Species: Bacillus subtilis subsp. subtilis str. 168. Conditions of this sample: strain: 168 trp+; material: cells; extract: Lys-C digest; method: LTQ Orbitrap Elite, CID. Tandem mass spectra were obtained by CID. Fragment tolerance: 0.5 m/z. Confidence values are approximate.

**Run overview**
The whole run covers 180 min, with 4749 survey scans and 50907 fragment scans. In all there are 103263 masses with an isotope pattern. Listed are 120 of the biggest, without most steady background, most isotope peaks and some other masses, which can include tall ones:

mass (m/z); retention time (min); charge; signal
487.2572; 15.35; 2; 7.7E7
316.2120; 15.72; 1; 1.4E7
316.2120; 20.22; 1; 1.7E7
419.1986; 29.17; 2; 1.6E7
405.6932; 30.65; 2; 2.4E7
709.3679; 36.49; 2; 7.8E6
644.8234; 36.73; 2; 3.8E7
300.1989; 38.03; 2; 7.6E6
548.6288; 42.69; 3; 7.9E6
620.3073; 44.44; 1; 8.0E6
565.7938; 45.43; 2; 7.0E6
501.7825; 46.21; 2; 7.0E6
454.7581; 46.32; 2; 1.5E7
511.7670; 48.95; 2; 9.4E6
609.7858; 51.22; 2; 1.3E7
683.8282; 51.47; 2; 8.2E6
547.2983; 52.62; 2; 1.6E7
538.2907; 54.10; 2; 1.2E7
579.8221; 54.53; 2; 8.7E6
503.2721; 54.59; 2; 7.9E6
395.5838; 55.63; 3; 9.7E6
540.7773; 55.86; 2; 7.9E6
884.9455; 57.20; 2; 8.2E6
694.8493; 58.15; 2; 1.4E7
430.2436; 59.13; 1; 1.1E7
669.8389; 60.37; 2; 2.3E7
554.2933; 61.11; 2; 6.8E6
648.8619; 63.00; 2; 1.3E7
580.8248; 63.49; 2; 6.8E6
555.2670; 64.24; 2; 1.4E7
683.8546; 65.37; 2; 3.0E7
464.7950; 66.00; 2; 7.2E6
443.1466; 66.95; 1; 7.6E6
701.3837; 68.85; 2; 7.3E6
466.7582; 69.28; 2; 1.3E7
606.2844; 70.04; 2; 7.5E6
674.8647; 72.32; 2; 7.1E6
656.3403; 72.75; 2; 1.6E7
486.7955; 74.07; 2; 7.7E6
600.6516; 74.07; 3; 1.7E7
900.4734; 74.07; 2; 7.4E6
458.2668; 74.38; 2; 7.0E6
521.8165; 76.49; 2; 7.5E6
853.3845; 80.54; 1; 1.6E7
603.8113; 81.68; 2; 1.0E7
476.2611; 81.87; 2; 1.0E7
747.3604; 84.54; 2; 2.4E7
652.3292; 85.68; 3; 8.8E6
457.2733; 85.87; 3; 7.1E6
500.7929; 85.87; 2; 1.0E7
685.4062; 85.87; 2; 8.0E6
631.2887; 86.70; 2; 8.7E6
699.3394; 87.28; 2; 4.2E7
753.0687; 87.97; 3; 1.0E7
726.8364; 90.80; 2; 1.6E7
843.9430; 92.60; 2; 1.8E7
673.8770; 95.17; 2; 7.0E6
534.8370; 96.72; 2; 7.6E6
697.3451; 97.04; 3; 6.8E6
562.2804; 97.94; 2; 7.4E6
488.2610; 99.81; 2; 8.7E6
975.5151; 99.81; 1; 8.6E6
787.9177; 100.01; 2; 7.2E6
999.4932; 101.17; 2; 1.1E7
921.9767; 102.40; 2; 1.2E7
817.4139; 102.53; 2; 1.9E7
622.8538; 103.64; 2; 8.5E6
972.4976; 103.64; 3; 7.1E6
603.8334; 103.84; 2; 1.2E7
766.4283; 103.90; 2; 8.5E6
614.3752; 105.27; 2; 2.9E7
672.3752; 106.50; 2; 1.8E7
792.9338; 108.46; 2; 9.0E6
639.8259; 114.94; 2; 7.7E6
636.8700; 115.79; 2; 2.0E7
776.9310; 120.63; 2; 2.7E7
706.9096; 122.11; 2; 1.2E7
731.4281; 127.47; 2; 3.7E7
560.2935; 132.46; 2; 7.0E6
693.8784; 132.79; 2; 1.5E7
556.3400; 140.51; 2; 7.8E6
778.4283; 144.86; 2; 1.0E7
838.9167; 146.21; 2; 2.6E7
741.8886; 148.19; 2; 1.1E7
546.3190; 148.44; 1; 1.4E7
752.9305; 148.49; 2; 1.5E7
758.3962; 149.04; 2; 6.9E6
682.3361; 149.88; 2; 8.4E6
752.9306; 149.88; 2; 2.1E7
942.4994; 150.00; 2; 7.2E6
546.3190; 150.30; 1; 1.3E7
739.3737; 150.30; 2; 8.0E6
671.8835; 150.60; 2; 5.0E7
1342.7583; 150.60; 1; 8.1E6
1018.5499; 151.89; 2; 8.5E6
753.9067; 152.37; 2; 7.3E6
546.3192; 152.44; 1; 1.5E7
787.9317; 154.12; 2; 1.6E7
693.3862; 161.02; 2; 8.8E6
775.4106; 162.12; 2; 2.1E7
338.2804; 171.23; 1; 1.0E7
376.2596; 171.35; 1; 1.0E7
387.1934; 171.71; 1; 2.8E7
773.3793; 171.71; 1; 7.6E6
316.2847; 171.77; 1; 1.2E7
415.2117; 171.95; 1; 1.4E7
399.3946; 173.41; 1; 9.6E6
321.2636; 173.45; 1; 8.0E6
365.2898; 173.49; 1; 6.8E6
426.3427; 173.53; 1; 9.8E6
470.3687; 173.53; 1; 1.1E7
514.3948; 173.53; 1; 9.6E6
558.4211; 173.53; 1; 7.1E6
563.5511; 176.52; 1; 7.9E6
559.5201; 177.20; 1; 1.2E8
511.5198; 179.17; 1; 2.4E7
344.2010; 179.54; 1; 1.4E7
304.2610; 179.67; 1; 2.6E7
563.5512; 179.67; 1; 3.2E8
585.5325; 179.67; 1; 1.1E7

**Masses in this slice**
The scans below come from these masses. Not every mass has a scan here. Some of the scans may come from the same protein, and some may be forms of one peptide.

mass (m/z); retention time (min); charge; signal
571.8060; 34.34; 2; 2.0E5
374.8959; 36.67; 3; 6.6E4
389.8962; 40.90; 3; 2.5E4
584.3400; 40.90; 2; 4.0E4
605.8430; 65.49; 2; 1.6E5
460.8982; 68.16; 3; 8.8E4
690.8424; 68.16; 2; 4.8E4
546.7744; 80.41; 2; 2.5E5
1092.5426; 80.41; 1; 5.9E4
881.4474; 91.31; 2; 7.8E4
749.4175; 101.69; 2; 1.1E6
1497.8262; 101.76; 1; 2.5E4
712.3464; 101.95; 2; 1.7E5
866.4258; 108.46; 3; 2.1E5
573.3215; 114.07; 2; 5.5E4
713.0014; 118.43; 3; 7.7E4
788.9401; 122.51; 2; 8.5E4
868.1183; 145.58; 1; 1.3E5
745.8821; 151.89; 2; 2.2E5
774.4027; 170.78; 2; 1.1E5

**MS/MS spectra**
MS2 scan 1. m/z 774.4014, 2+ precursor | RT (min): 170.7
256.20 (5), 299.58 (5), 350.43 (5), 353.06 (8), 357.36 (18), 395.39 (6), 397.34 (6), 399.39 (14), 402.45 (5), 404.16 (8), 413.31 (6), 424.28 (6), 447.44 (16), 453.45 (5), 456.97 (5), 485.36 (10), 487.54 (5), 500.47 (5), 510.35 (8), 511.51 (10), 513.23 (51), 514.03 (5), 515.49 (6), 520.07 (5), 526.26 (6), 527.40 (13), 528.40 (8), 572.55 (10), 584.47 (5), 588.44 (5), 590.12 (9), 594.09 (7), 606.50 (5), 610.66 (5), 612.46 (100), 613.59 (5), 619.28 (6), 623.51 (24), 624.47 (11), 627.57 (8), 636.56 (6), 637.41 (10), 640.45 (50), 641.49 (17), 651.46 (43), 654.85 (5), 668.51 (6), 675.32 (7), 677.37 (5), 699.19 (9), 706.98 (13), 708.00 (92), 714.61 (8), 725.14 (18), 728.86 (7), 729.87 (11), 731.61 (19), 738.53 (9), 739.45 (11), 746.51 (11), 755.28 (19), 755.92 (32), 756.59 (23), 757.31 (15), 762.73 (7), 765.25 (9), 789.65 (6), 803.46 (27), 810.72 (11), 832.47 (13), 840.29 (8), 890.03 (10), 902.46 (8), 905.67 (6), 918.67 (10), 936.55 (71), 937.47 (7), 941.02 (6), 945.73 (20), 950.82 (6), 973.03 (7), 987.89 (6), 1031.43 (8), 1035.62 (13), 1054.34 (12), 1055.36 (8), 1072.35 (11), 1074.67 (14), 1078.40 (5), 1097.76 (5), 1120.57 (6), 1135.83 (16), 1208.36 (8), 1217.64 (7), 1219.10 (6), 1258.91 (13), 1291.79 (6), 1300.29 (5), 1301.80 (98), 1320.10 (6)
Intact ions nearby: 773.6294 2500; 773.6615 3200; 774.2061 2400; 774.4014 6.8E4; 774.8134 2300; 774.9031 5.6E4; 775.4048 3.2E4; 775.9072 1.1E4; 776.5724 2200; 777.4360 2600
Matched peaks: no assignments
First choice: unassigned

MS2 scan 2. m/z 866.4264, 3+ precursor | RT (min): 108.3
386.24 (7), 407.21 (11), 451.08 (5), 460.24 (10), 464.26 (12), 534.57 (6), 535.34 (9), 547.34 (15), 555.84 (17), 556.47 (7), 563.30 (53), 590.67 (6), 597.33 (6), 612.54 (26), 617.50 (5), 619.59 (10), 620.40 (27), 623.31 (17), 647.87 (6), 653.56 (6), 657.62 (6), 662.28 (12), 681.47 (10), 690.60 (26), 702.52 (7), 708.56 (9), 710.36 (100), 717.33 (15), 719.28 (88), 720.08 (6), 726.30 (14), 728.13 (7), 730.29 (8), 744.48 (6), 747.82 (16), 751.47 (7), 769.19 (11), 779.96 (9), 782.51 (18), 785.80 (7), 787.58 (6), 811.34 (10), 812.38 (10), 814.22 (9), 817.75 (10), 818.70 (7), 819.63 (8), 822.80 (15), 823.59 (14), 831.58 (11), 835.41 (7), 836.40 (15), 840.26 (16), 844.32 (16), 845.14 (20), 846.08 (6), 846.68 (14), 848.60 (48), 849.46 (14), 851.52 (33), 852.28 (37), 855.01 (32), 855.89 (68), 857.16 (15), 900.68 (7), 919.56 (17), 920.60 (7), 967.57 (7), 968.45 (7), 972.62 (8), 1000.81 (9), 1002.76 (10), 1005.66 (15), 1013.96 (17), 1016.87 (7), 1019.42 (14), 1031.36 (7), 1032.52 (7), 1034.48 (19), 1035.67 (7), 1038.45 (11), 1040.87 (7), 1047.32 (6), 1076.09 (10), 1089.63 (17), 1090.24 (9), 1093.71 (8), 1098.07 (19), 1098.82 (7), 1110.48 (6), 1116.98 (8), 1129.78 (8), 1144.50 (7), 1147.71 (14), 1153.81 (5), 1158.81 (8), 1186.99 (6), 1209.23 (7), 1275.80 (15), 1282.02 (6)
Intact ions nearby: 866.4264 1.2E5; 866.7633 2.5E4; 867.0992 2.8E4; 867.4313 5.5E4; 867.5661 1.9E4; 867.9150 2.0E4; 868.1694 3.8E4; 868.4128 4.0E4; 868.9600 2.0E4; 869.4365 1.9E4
Matched peaks: 535.34 -> y14 3+, 555.84 -> b9 2+, 612.54 -> b10 2+, 662.28 -> b11 2+ or y17 3+, 681.47 -> y5, 690.60 -> b12 2+, 726.30 -> b13 2+, 744.48 -> y13 2+, 782.51 -> y6, 840.26 -> b15 2+, 848.60 -> b7, 849.46 -> b7 isotope, 919.56 -> y7, 920.60 -> y7 isotope, 1034.48 -> y8, 1035.67 -> y8 isotope, 1040.87 -> b18 2+, 1093.71 -> b9-NH3, 1098.07 -> b19 2+, 1147.71 -> y9, 1275.80 -> y11
First choice: (+43.01)-LAERTPHFDLVGAIDHTYDQQK (favoured)
Protein: 4-hydroxy-tetrahydrodipicolinate reductase (dapB, P42976), if the peptide is right

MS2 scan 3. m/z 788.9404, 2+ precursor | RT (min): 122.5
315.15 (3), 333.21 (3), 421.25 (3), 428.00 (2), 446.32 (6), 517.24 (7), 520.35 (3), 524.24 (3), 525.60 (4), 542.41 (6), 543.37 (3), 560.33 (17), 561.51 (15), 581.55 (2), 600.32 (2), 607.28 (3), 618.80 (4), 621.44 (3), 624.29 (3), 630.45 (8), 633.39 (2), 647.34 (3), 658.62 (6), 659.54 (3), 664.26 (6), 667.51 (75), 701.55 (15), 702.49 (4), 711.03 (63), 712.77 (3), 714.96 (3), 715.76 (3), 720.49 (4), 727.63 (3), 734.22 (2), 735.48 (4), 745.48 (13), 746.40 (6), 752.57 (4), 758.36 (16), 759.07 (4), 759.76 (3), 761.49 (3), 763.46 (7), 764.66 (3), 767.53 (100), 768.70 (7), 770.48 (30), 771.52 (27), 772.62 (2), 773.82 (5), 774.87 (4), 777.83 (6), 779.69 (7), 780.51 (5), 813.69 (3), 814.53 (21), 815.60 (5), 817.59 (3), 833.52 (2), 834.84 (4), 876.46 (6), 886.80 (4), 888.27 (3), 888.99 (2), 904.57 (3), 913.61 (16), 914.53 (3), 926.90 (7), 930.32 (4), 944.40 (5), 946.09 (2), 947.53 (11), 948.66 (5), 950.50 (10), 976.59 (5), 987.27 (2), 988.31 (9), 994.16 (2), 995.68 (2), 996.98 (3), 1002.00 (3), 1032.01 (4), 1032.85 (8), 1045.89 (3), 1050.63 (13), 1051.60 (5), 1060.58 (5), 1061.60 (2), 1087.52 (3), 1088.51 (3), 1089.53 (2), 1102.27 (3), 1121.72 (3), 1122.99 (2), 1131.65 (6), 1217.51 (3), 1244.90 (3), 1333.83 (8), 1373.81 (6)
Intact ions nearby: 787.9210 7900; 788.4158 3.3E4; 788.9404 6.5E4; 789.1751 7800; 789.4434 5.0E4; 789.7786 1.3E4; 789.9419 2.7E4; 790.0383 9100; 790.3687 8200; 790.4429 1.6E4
Matched peaks: 333.21 -> y3, 446.32 -> y4, 517.24 -> y5, 630.45 -> y6, 664.26 -> b6, 667.51 -> y13 2+, 701.55 -> y7, 702.49 -> y7 isotope, 711.03 -> y14 2+, 745.48 -> b7-H2O, 746.40 -> b7-H2O isotope, 763.46 -> b7, 764.66 -> b7 isotope, 814.53 -> y8, 815.60 -> y8 isotope, 876.46 -> b8, 913.61 -> y9, 914.53 -> y9 isotope, 947.53 -> b9, 948.66 -> b9 isotope, 1050.63 -> y10, 1051.60 -> y10 isotope, 1060.58 -> b10, 1061.60 -> b10 isotope, 1121.72 -> y11, 1131.65 -> b11, 1333.83 -> y13, 1373.81 -> b13
First choice: (+43.01)-ISPDAHVIALAIEGK (probable)
Protein: Ribosomal RNA large subunit methyltransferase H (rlmH, Q45601)

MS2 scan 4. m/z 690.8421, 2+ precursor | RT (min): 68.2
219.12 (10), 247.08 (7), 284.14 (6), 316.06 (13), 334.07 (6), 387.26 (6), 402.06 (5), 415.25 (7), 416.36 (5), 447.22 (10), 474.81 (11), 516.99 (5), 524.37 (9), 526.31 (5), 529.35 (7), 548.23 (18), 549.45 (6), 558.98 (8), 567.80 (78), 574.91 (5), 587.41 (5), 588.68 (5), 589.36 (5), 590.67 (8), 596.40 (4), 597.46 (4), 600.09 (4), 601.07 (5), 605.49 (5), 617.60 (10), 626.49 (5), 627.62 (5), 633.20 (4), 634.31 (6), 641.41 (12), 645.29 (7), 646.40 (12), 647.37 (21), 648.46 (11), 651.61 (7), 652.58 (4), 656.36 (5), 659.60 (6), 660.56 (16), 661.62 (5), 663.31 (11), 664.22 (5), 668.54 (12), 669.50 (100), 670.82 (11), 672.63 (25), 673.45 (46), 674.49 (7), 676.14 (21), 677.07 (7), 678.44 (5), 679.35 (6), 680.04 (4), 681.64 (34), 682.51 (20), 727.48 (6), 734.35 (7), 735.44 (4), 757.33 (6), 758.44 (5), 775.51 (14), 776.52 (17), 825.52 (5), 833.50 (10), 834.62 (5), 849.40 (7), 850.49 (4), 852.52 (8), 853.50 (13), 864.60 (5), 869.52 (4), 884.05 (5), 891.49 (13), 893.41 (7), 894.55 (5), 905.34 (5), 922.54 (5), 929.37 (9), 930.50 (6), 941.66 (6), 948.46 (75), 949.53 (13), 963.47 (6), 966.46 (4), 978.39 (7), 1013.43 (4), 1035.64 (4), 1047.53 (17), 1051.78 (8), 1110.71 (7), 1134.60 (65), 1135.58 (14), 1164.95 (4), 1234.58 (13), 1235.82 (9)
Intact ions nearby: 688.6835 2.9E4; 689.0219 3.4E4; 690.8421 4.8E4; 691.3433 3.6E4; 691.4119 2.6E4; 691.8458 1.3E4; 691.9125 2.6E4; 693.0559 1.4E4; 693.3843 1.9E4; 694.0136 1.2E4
Matched peaks: 219.12 -> a2, 247.08 -> b2, 284.14 -> y2, 316.06 -> b3-H2O, 415.25 -> b4-H2O, 447.22 -> y3, 474.81 -> y8 2+, 524.37 -> y9 2+, 548.23 -> y4, 567.80 -> y10 2+, 617.60 -> y11 2+, 645.29 -> y5-H2O, 646.40 -> y5-NH3, 663.31 -> y5, 664.22 -> y5 isotope, 681.64 -> parent-H2O 2+, 776.52 -> y6, 833.50 -> b8, 834.62 -> b8 isotope, 891.49 -> y7, 948.46 -> y8, 949.53 -> y8 isotope, 1047.53 -> y9, 1134.60 -> y10, 1135.58 -> y10 isotope, 1234.58 -> b11
First choice: FVSVGDLDTYHK (secure)
Protein: 1-deoxy-D-xylulose 5-phosphate reductoisomerase (dxr, O31753)

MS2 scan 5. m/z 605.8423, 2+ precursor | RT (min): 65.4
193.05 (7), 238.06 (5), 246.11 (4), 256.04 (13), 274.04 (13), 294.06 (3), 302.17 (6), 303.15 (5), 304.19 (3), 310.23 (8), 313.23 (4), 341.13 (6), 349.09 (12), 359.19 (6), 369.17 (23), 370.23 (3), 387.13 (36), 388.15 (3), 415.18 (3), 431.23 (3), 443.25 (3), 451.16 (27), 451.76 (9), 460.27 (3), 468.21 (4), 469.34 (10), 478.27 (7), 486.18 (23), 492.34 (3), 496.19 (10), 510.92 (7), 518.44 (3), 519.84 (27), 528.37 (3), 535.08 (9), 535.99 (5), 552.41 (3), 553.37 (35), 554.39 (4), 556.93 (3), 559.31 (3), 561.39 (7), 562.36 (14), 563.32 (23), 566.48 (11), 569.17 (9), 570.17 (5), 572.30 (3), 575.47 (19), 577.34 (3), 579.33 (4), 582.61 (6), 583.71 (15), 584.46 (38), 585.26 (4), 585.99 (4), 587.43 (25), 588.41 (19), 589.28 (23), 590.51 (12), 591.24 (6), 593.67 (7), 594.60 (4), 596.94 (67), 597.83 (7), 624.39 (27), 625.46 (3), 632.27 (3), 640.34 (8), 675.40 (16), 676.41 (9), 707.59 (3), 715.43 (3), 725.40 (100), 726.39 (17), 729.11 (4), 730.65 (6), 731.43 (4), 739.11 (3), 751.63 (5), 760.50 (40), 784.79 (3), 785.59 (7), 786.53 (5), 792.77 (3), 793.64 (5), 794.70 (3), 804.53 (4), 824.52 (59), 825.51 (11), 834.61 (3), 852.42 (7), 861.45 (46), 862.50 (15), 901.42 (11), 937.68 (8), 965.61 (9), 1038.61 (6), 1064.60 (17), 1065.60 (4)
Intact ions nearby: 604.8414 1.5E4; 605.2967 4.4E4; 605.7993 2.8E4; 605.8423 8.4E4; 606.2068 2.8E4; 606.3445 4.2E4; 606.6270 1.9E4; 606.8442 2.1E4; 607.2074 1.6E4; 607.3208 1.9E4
Matched peaks: 256.04 -> b2-H2O, 274.04 -> b2, 369.17 -> b3-H2O, 370.23 -> b3-H2O isotope, 387.13 -> b3, 388.15 -> b3 isotope, 468.21 -> b4-H2O, 469.34 -> y9 2+, 486.18 -> b4, 496.19 -> y4, 519.84 -> y10 2+, 553.37 -> y5, 554.39 -> y5 isotope, 559.31 -> a5, 587.43 -> b5, 596.94 -> parent-H2O 2+, 624.39 -> y6, 625.46 -> y6 isotope, 640.34 -> b6-H2O, 715.43 -> b7, 725.40 -> y7, 726.39 -> y7 isotope, 824.52 -> y8, 825.51 -> y8 isotope, 852.42 -> b8, 937.68 -> y9, 965.61 -> b9, 1038.61 -> y10, 1064.60 -> b10, 1065.60 -> b10 isotope
First choice: (+43.01)-ETLVTAGHIVK (probable)
Protein: 1-deoxy-D-xylulose 5-phosphate reductoisomerase (dxr, O31753)

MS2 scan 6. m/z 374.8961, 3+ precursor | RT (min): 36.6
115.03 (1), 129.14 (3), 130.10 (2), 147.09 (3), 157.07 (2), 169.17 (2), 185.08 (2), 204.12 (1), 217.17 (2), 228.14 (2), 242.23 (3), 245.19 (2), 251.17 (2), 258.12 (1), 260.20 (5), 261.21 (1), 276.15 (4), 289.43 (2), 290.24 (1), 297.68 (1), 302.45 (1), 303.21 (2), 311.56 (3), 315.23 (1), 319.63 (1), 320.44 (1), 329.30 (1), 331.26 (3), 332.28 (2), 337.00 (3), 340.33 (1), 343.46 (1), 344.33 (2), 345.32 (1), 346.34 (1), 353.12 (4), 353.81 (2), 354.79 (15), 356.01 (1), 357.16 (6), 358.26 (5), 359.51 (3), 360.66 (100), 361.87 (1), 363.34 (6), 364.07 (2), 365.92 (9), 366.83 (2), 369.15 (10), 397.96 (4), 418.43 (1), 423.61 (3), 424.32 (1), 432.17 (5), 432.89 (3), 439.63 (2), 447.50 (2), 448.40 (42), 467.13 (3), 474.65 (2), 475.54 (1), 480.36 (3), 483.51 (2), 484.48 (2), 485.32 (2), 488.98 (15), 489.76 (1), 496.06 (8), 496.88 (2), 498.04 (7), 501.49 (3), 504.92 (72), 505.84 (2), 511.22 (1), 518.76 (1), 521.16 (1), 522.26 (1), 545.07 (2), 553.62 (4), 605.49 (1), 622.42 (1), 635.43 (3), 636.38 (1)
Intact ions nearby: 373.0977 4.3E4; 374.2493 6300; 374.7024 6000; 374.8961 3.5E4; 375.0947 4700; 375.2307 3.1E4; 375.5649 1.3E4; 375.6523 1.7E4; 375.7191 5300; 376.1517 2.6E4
Matched peaks: 129.14 -> y1-H2O, 147.09 -> y1, 260.20 -> y2, 369.15 -> parent-H2O 3+, 397.96 -> y6 2+, 448.40 -> y7 2+, 488.98 -> b8 2+, 504.92 -> y8 2+
First choice: (+43.01)-ALTRHQLLK (probable)
Protein: 1-deoxy-D-xylulose 5-phosphate reductoisomerase (dxr, O31753)

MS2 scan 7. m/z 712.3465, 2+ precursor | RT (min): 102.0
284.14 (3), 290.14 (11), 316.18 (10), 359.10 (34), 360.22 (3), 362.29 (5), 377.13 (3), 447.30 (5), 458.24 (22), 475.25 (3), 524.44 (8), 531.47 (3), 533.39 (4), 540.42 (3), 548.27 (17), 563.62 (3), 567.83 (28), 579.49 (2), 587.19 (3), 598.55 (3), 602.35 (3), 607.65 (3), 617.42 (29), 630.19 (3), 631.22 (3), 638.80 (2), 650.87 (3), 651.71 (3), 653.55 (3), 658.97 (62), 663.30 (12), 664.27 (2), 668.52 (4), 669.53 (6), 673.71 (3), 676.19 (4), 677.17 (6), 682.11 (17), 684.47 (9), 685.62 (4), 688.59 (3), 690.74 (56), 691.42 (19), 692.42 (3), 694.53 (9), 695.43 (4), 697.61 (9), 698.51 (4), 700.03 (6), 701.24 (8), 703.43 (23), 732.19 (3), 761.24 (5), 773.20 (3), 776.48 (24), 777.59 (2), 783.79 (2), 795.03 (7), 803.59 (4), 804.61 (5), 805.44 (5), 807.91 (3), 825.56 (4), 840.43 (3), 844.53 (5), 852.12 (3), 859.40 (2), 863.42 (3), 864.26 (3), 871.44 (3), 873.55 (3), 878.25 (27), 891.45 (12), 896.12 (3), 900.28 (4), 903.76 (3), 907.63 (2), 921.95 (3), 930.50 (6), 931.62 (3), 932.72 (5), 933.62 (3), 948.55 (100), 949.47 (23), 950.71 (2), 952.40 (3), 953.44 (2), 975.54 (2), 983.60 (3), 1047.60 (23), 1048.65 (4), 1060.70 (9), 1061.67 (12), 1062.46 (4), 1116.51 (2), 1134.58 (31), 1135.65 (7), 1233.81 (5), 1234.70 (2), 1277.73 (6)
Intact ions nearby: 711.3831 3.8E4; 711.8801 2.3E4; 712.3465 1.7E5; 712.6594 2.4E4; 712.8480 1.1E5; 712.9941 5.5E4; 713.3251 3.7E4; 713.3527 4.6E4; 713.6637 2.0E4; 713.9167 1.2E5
Relative to scan 4, the neutral mass is about 43.01 Da heavier. Recurring here: scan 4's y5, y6, y7, y8, y9, y10, y10 2+ and y11 2+. Moved by the same mass: scan 4's b2 to 290.14, b11 to 1277.73.
Matched peaks: 284.14 -> y2, 290.14 -> b2, 359.10 -> b3-H2O, 377.13 -> b3, 447.30 -> y3, 458.24 -> b4-H2O, 533.39 -> b5, 548.27 -> y4, 567.83 -> y10 2+, 617.42 -> y11 2+, 663.30 -> y5, 664.27 -> y5 isotope, 703.43 -> parent-H2O 2+, 776.48 -> y6, 777.59 -> y6 isotope, 891.45 -> y7, 930.50 -> y8-H2O, 931.62 -> y8-H2O isotope, 948.55 -> y8, 949.47 -> y8 isotope, 1047.60 -> y9, 1048.65 -> y9 isotope, 1134.58 -> y10, 1135.65 -> y10 isotope, 1277.73 -> b11
First choice: (+43.01)-FVSVGDLDTYHK (probable)
Protein: 1-deoxy-D-xylulose 5-phosphate reductoisomerase (dxr, O31753)

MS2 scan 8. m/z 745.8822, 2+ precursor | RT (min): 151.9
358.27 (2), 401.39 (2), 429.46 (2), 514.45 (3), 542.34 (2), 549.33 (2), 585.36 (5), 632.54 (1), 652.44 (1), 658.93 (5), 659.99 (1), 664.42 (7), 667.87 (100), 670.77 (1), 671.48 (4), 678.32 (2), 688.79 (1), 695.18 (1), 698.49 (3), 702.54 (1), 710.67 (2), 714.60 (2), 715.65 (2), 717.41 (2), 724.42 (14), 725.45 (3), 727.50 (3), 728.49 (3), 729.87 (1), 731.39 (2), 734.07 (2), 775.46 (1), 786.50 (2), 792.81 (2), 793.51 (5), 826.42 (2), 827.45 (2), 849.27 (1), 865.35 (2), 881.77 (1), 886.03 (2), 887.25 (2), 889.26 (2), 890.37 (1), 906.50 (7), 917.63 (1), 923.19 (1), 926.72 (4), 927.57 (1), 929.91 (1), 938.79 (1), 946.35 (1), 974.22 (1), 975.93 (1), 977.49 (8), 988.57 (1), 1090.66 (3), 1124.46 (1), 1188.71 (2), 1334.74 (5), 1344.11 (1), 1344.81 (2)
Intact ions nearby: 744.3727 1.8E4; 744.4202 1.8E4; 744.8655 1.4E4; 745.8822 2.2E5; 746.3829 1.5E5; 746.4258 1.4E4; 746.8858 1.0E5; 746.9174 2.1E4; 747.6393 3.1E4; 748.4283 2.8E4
Matched peaks: 514.45 -> b4, 549.33 -> y4, 585.36 -> b5, 658.93 -> y11-H2O 2+, 664.42 -> y5, 667.87 -> y11 2+, 698.49 -> b6, 793.51 -> y6, 827.45 -> b7, 906.50 -> y7, 977.49 -> y8, 1090.66 -> y9, 1334.74 -> y11
First choice: (+43.01)-IPFLAIEDC(+57.02)IEK (probable)
Protein: 1-deoxy-D-xylulose 5-phosphate reductoisomerase (dxr, O31753)

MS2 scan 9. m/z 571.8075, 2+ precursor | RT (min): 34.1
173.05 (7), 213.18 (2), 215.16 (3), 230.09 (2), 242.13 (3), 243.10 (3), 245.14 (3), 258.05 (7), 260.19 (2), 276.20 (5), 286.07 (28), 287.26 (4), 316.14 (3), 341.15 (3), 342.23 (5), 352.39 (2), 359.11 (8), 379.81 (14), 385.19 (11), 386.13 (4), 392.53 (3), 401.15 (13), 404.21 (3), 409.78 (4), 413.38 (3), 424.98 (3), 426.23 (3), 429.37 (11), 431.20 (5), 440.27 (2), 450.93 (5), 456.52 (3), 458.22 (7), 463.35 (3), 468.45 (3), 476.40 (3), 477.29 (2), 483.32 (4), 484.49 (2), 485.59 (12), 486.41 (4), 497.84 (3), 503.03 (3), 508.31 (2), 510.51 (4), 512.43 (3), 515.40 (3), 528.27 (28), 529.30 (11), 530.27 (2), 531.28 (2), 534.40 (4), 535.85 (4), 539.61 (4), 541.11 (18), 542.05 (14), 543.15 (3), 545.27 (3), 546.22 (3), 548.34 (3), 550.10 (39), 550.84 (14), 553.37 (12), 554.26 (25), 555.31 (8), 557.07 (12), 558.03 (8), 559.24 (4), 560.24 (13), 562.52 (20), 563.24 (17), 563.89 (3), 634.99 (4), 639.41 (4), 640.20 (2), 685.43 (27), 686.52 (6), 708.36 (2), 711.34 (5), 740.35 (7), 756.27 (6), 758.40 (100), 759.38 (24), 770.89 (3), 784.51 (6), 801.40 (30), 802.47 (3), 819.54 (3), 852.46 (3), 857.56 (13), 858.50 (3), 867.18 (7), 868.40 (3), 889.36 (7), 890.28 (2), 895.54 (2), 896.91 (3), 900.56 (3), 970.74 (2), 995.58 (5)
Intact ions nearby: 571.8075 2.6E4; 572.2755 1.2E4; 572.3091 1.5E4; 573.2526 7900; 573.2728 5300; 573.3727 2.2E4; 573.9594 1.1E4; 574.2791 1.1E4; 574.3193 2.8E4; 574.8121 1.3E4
Matched peaks: 173.05 -> b1, 276.20 -> y2, 286.07 -> b2, 379.81 -> y7 2+, 385.19 -> b3, 386.13 -> b3 isotope, 429.37 -> y8 2+, 458.22 -> y4-H2O, 740.35 -> y7-H2O, 758.40 -> y7, 759.38 -> y7 isotope, 857.56 -> y8, 858.50 -> y8 isotope
First choice: (+43.01)-EIVPGKAEEK (probable)
Protein: UPF0223 protein YktA (yktA, Q45497)

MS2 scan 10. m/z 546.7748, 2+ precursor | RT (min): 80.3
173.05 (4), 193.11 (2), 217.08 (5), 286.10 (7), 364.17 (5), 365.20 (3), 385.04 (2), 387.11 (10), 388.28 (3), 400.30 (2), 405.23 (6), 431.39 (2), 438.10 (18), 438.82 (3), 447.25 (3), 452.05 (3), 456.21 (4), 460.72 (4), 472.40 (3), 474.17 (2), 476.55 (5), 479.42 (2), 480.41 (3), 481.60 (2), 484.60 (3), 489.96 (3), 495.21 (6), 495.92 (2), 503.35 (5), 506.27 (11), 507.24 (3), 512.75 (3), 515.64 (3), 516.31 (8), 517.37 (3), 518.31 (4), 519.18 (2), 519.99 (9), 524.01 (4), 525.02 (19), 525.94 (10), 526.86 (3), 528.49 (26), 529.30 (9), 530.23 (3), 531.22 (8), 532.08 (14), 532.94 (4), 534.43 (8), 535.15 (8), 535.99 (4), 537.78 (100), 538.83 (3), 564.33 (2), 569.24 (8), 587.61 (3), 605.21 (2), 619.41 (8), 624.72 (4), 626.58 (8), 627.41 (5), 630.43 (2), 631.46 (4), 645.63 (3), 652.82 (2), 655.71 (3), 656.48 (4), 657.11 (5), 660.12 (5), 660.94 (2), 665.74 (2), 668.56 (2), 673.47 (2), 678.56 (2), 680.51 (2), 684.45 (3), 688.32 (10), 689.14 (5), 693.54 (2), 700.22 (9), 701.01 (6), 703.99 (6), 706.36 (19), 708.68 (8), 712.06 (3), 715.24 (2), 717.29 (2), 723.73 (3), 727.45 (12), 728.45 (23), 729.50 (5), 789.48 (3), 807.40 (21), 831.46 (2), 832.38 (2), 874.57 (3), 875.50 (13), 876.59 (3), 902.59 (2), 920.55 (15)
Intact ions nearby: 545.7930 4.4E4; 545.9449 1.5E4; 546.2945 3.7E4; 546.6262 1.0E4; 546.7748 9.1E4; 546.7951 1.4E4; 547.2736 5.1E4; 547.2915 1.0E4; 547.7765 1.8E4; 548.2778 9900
Matched peaks: 173.05 -> b1, 286.10 -> b2, 387.11 -> b3, 388.28 -> b3 isotope, 405.23 -> y3, 456.21 -> b4-H2O, 474.17 -> b4, 506.27 -> y4, 507.24 -> y4 isotope, 537.78 -> parent-H2O 2+, 569.24 -> b5-H2O, 619.41 -> y5, 688.32 -> b6, 689.14 -> b6 isotope, 706.36 -> y6, 807.40 -> y7, 920.55 -> y8
First choice: (+43.01)-ELTSLTEEK (probable)
Protein: 4-hydroxy-tetrahydrodipicolinate reductase (dapB, P42976)

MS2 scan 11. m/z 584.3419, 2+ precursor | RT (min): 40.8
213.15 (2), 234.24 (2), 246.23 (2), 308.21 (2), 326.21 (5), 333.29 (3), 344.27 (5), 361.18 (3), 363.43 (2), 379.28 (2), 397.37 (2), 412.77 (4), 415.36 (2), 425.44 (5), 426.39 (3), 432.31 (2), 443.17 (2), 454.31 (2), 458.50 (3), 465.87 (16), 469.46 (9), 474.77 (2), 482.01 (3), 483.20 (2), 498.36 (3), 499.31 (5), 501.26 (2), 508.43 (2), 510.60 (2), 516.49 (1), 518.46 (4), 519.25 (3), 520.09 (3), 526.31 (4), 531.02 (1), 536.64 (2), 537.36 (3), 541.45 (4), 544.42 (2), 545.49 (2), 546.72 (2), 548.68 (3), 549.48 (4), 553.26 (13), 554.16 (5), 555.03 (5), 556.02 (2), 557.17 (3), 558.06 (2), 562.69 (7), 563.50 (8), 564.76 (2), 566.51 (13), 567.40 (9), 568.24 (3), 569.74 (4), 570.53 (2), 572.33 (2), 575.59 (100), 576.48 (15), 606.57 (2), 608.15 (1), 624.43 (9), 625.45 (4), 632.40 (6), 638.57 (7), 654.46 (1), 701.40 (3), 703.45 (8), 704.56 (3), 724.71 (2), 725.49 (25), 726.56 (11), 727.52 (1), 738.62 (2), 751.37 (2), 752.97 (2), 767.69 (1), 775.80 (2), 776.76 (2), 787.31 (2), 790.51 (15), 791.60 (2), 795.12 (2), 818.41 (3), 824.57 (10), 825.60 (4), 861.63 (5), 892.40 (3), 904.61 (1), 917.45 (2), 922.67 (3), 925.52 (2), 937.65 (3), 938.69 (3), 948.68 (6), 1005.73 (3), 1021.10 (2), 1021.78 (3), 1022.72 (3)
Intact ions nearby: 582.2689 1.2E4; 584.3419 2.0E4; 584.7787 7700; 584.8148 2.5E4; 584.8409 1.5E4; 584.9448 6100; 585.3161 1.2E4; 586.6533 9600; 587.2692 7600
Compared with scan 5, the neutral mass is about 43.00 Da lighter. Recurring here: scan 5's y5, y6, y7, y8, y9 and y9 2+. Moved by the same mass: that scan's b3 to 344.27, b5 to 544.42, b9 to 922.67.
Matched peaks: 326.21 -> b3-H2O, 344.27 -> b3, 469.46 -> y9 2+, 526.31 -> b5-H2O, 544.42 -> b5, 553.26 -> y5, 554.16 -> y5 isotope, 575.59 -> parent-H2O 2+, 624.43 -> y6, 625.45 -> y6 isotope, 725.49 -> y7, 726.56 -> y7 isotope, 824.57 -> y8, 825.60 -> y8 isotope, 922.67 -> b9, 937.65 -> y9
First choice: ETLVTAGHIVK (secure)
Protein: 1-deoxy-D-xylulose 5-phosphate reductoisomerase (dxr, O31753)

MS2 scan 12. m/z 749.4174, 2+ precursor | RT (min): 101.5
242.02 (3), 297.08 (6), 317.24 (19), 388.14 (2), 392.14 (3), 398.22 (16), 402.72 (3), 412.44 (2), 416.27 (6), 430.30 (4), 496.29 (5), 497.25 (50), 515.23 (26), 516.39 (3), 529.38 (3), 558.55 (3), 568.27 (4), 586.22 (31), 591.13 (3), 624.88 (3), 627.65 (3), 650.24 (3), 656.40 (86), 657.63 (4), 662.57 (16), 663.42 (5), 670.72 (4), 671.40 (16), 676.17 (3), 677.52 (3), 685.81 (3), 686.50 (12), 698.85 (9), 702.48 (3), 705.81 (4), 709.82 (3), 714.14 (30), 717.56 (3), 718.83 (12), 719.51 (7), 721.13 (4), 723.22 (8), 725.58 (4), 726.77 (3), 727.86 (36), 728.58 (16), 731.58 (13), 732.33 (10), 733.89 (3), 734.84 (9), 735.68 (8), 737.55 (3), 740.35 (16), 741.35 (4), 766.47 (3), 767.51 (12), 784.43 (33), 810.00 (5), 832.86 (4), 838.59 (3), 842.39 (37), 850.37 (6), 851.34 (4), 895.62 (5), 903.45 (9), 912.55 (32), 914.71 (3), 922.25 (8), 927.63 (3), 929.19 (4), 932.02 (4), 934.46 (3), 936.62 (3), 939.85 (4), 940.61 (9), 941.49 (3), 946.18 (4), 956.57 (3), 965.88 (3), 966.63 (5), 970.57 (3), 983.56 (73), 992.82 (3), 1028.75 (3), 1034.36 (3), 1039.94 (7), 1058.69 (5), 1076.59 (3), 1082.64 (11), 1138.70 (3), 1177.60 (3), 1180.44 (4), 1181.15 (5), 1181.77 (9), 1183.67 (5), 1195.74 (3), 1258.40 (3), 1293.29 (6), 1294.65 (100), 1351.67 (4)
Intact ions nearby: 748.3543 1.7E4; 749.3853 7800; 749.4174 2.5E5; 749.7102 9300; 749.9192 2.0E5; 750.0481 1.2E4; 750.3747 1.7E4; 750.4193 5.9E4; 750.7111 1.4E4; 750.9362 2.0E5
Matched peaks: 398.22 -> y4-H2O, 416.27 -> y4, 497.25 -> y5-H2O, 515.23 -> y5, 516.39 -> y5 isotope, 568.27 -> b5-H2O, 586.22 -> b5, 671.40 -> y7, 714.14 -> b6, 740.35 -> parent-H2O 2+, 767.51 -> y8-NH3, 784.43 -> y8, 895.62 -> y9-NH3, 912.55 -> y9, 983.56 -> b9, 1082.64 -> b10, 1177.60 -> b11-H2O, 1195.74 -> b11, 1294.65 -> b12, 1351.67 -> b13
First choice: DQDLNQIGVVLVGK (secure)
Protein: Probable C4-dicarboxylate sensor kinase (dctS, P96601)

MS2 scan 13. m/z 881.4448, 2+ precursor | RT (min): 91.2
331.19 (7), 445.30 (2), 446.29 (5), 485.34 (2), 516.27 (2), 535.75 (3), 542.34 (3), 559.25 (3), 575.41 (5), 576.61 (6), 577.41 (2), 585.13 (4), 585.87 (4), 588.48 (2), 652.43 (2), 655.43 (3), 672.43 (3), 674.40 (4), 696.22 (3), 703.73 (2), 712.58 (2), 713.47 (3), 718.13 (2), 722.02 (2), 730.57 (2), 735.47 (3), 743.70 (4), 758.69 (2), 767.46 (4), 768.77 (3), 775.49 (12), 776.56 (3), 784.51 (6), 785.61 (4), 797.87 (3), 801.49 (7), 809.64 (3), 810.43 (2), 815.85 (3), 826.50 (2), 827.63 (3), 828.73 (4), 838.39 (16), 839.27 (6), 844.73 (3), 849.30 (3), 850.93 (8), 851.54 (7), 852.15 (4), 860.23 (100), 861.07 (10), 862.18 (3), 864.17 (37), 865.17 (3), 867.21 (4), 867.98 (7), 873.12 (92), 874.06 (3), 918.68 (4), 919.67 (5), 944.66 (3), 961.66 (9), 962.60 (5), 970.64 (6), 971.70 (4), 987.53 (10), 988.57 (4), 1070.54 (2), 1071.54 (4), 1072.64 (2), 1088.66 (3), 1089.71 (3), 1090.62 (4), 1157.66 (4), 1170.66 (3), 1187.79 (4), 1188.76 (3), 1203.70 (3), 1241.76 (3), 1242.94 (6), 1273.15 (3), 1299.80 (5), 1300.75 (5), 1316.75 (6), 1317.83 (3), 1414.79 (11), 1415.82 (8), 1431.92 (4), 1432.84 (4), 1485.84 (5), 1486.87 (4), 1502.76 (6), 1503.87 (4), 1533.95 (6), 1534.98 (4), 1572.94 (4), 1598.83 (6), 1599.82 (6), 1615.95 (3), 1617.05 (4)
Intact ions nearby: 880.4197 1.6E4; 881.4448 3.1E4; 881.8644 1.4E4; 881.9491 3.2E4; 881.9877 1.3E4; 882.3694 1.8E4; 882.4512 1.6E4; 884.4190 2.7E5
Matched peaks: 446.29 -> y4, 542.34 -> b4-NH3, 559.25 -> b4, 575.41 -> y5, 655.43 -> b5-NH3, 672.43 -> b5, 674.40 -> y6, 775.49 -> y7, 776.56 -> y7 isotope, 801.49 -> b6, 961.66 -> y9, 962.60 -> y9 isotope, 987.53 -> b8, 988.57 -> b8 isotope, 1070.54 -> b9-H2O, 1071.54 -> b9-NH3, 1088.66 -> b9, 1090.62 -> y10, 1170.66 -> b10-NH3, 1187.79 -> b10, 1188.76 -> b10 isotope, 1203.70 -> y11, 1316.75 -> b11, 1317.83 -> b11 isotope, 1414.79 -> b12-NH3, 1415.82 -> b12-NH3 isotope, 1502.76 -> b13, 1503.87 -> b13 isotope, 1598.83 -> b14-NH3, 1615.95 -> b14, 1617.05 -> b14 isotope
First choice: (+43.01)-TREELESVTVEDALK (probable)
Protein: 1-deoxy-D-xylulose 5-phosphate reductoisomerase (dxr, O31753)

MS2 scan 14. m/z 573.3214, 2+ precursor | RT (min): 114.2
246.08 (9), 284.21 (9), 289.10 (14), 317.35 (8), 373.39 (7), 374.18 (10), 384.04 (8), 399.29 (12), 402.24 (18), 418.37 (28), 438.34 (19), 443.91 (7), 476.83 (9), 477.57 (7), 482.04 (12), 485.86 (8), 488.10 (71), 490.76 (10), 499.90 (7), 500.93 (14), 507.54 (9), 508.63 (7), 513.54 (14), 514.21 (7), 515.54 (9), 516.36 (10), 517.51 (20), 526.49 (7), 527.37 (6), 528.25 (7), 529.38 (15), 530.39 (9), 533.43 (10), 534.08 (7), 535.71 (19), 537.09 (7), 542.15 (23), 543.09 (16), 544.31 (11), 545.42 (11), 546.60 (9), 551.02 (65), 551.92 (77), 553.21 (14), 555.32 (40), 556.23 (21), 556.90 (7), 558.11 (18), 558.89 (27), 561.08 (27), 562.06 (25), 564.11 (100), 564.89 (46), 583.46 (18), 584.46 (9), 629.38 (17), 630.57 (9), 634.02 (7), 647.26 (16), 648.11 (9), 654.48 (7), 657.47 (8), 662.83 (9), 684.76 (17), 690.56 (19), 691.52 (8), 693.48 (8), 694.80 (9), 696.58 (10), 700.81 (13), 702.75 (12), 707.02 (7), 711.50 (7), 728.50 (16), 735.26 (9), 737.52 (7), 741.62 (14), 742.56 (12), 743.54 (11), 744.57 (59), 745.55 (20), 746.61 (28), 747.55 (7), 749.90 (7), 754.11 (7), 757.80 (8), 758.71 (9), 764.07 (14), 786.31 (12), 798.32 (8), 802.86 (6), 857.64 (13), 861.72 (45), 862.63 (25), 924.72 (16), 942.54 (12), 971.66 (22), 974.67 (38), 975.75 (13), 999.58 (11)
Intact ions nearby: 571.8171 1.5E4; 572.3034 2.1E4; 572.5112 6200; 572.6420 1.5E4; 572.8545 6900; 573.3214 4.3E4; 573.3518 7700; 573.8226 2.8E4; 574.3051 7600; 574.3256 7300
Matched peaks: 289.10 -> b2, 317.35 -> y3, 374.18 -> a3, 402.24 -> b3, 418.37 -> y4, 516.36 -> b4, 517.51 -> y5, 564.11 -> parent-H2O 2+, 629.38 -> b5, 711.50 -> b6-NH3, 728.50 -> b6, 744.57 -> y7, 745.55 -> y7 isotope, 857.64 -> y8, 942.54 -> b8, 971.66 -> y9, 999.58 -> b9
First choice: (+43.01)-MNINIVTIGK (probable)
Protein: Ribosomal RNA large subunit methyltransferase H (rlmH, Q45601)

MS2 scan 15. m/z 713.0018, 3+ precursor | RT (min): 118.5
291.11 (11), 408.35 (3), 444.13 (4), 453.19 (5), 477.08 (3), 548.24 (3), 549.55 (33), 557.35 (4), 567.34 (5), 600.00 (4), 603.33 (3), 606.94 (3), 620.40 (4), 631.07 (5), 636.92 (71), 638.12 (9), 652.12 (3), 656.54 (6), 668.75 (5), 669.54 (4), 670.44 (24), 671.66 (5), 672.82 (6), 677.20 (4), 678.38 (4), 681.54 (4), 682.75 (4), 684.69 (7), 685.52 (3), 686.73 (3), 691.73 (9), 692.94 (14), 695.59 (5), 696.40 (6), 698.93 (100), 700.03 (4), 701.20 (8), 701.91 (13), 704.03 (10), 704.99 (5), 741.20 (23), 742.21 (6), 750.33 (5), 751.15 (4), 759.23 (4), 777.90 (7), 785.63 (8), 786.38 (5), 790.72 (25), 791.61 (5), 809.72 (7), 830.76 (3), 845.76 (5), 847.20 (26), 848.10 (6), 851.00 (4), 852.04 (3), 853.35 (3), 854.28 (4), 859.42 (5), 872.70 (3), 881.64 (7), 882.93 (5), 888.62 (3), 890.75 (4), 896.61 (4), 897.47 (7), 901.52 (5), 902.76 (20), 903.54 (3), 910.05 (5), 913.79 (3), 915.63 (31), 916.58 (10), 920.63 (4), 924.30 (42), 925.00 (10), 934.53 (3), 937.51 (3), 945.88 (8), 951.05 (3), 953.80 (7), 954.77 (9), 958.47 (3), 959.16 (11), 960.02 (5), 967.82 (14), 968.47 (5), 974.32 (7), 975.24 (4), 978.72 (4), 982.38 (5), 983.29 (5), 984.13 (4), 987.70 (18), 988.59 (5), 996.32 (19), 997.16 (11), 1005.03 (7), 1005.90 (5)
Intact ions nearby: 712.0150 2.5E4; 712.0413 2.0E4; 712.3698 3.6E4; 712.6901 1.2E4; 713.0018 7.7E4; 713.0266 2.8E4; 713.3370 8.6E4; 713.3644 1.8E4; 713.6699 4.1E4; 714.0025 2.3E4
Matched peaks: 291.11 -> y3, 549.55 -> y13 3+, 636.92 -> y15 3+, 741.20 -> b11-H2O 2+, 785.63 -> b12 2+ or y7, 924.30 -> b14 2+, 954.77 -> y15 2+, 967.82 -> b15 2+, 996.32 -> b16 2+
First choice: (+43.01)-ADFDRFRC(+57.02)LQFAFESGK (favoured)
Protein: 1-deoxy-D-xylulose 5-phosphate reductoisomerase (dxr, O31753), if the peptide is right

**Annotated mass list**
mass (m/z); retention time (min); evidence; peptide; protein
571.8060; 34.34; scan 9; (+43.01)-EIVPGKAEEK; yktA
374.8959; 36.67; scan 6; (+43.01)-ALTRHQLLK; dxr
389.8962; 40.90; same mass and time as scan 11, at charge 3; ETLVTAGHIVK; dxr
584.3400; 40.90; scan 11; ETLVTAGHIVK; dxr
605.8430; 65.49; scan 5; (+43.01)-ETLVTAGHIVK; dxr
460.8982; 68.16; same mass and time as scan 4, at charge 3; FVSVGDLDTYHK; dxr
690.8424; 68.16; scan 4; FVSVGDLDTYHK; dxr
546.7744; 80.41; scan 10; (+43.01)-ELTSLTEEK; dapB
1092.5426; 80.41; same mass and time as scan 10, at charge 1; (+43.01)-ELTSLTEEK; dapB
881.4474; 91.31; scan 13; (+43.01)-TREELESVTVEDALK; dxr
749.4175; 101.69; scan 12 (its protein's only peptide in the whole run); DQDLNQIGVVLVGK; dctS (rests on one peptide)
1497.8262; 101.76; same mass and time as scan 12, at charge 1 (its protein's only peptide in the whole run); DQDLNQIGVVLVGK; dctS (rests on one peptide)
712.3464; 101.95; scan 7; (+43.01)-FVSVGDLDTYHK; dxr
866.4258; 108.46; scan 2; (+43.01)-LAERTPHFDLVGAIDHTYDQQK (uncertain); dapB, if the peptide is right
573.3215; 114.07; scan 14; (+43.01)-MNINIVTIGK; rlmH
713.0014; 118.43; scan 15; (+43.01)-ADFDRFRC(+57.02)LQFAFESGK (uncertain); dxr, if the peptide is right
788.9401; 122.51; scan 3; (+43.01)-ISPDAHVIALAIEGK; rlmH
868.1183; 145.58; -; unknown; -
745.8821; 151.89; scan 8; (+43.01)-IPFLAIEDC(+57.02)IEK; dxr
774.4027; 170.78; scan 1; unknown; -

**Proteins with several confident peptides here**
- Scans 3 and 14: 2 peptides of Ribosomal RNA large subunit methyltransferase H (rlmH, Q45601). These scans cover residues 1-10 and 67-81 of its 159 residues.
- Scans 4, 5, 6, 7, 8, 11 and 13: 5 peptides of 1-deoxy-D-xylulose 5-phosphate reductoisomerase (dxr, O31753). These scans cover residues 53-64, 124-134, 182-196 and 340-360 of its 383 residues. Scan 15 may belong here too.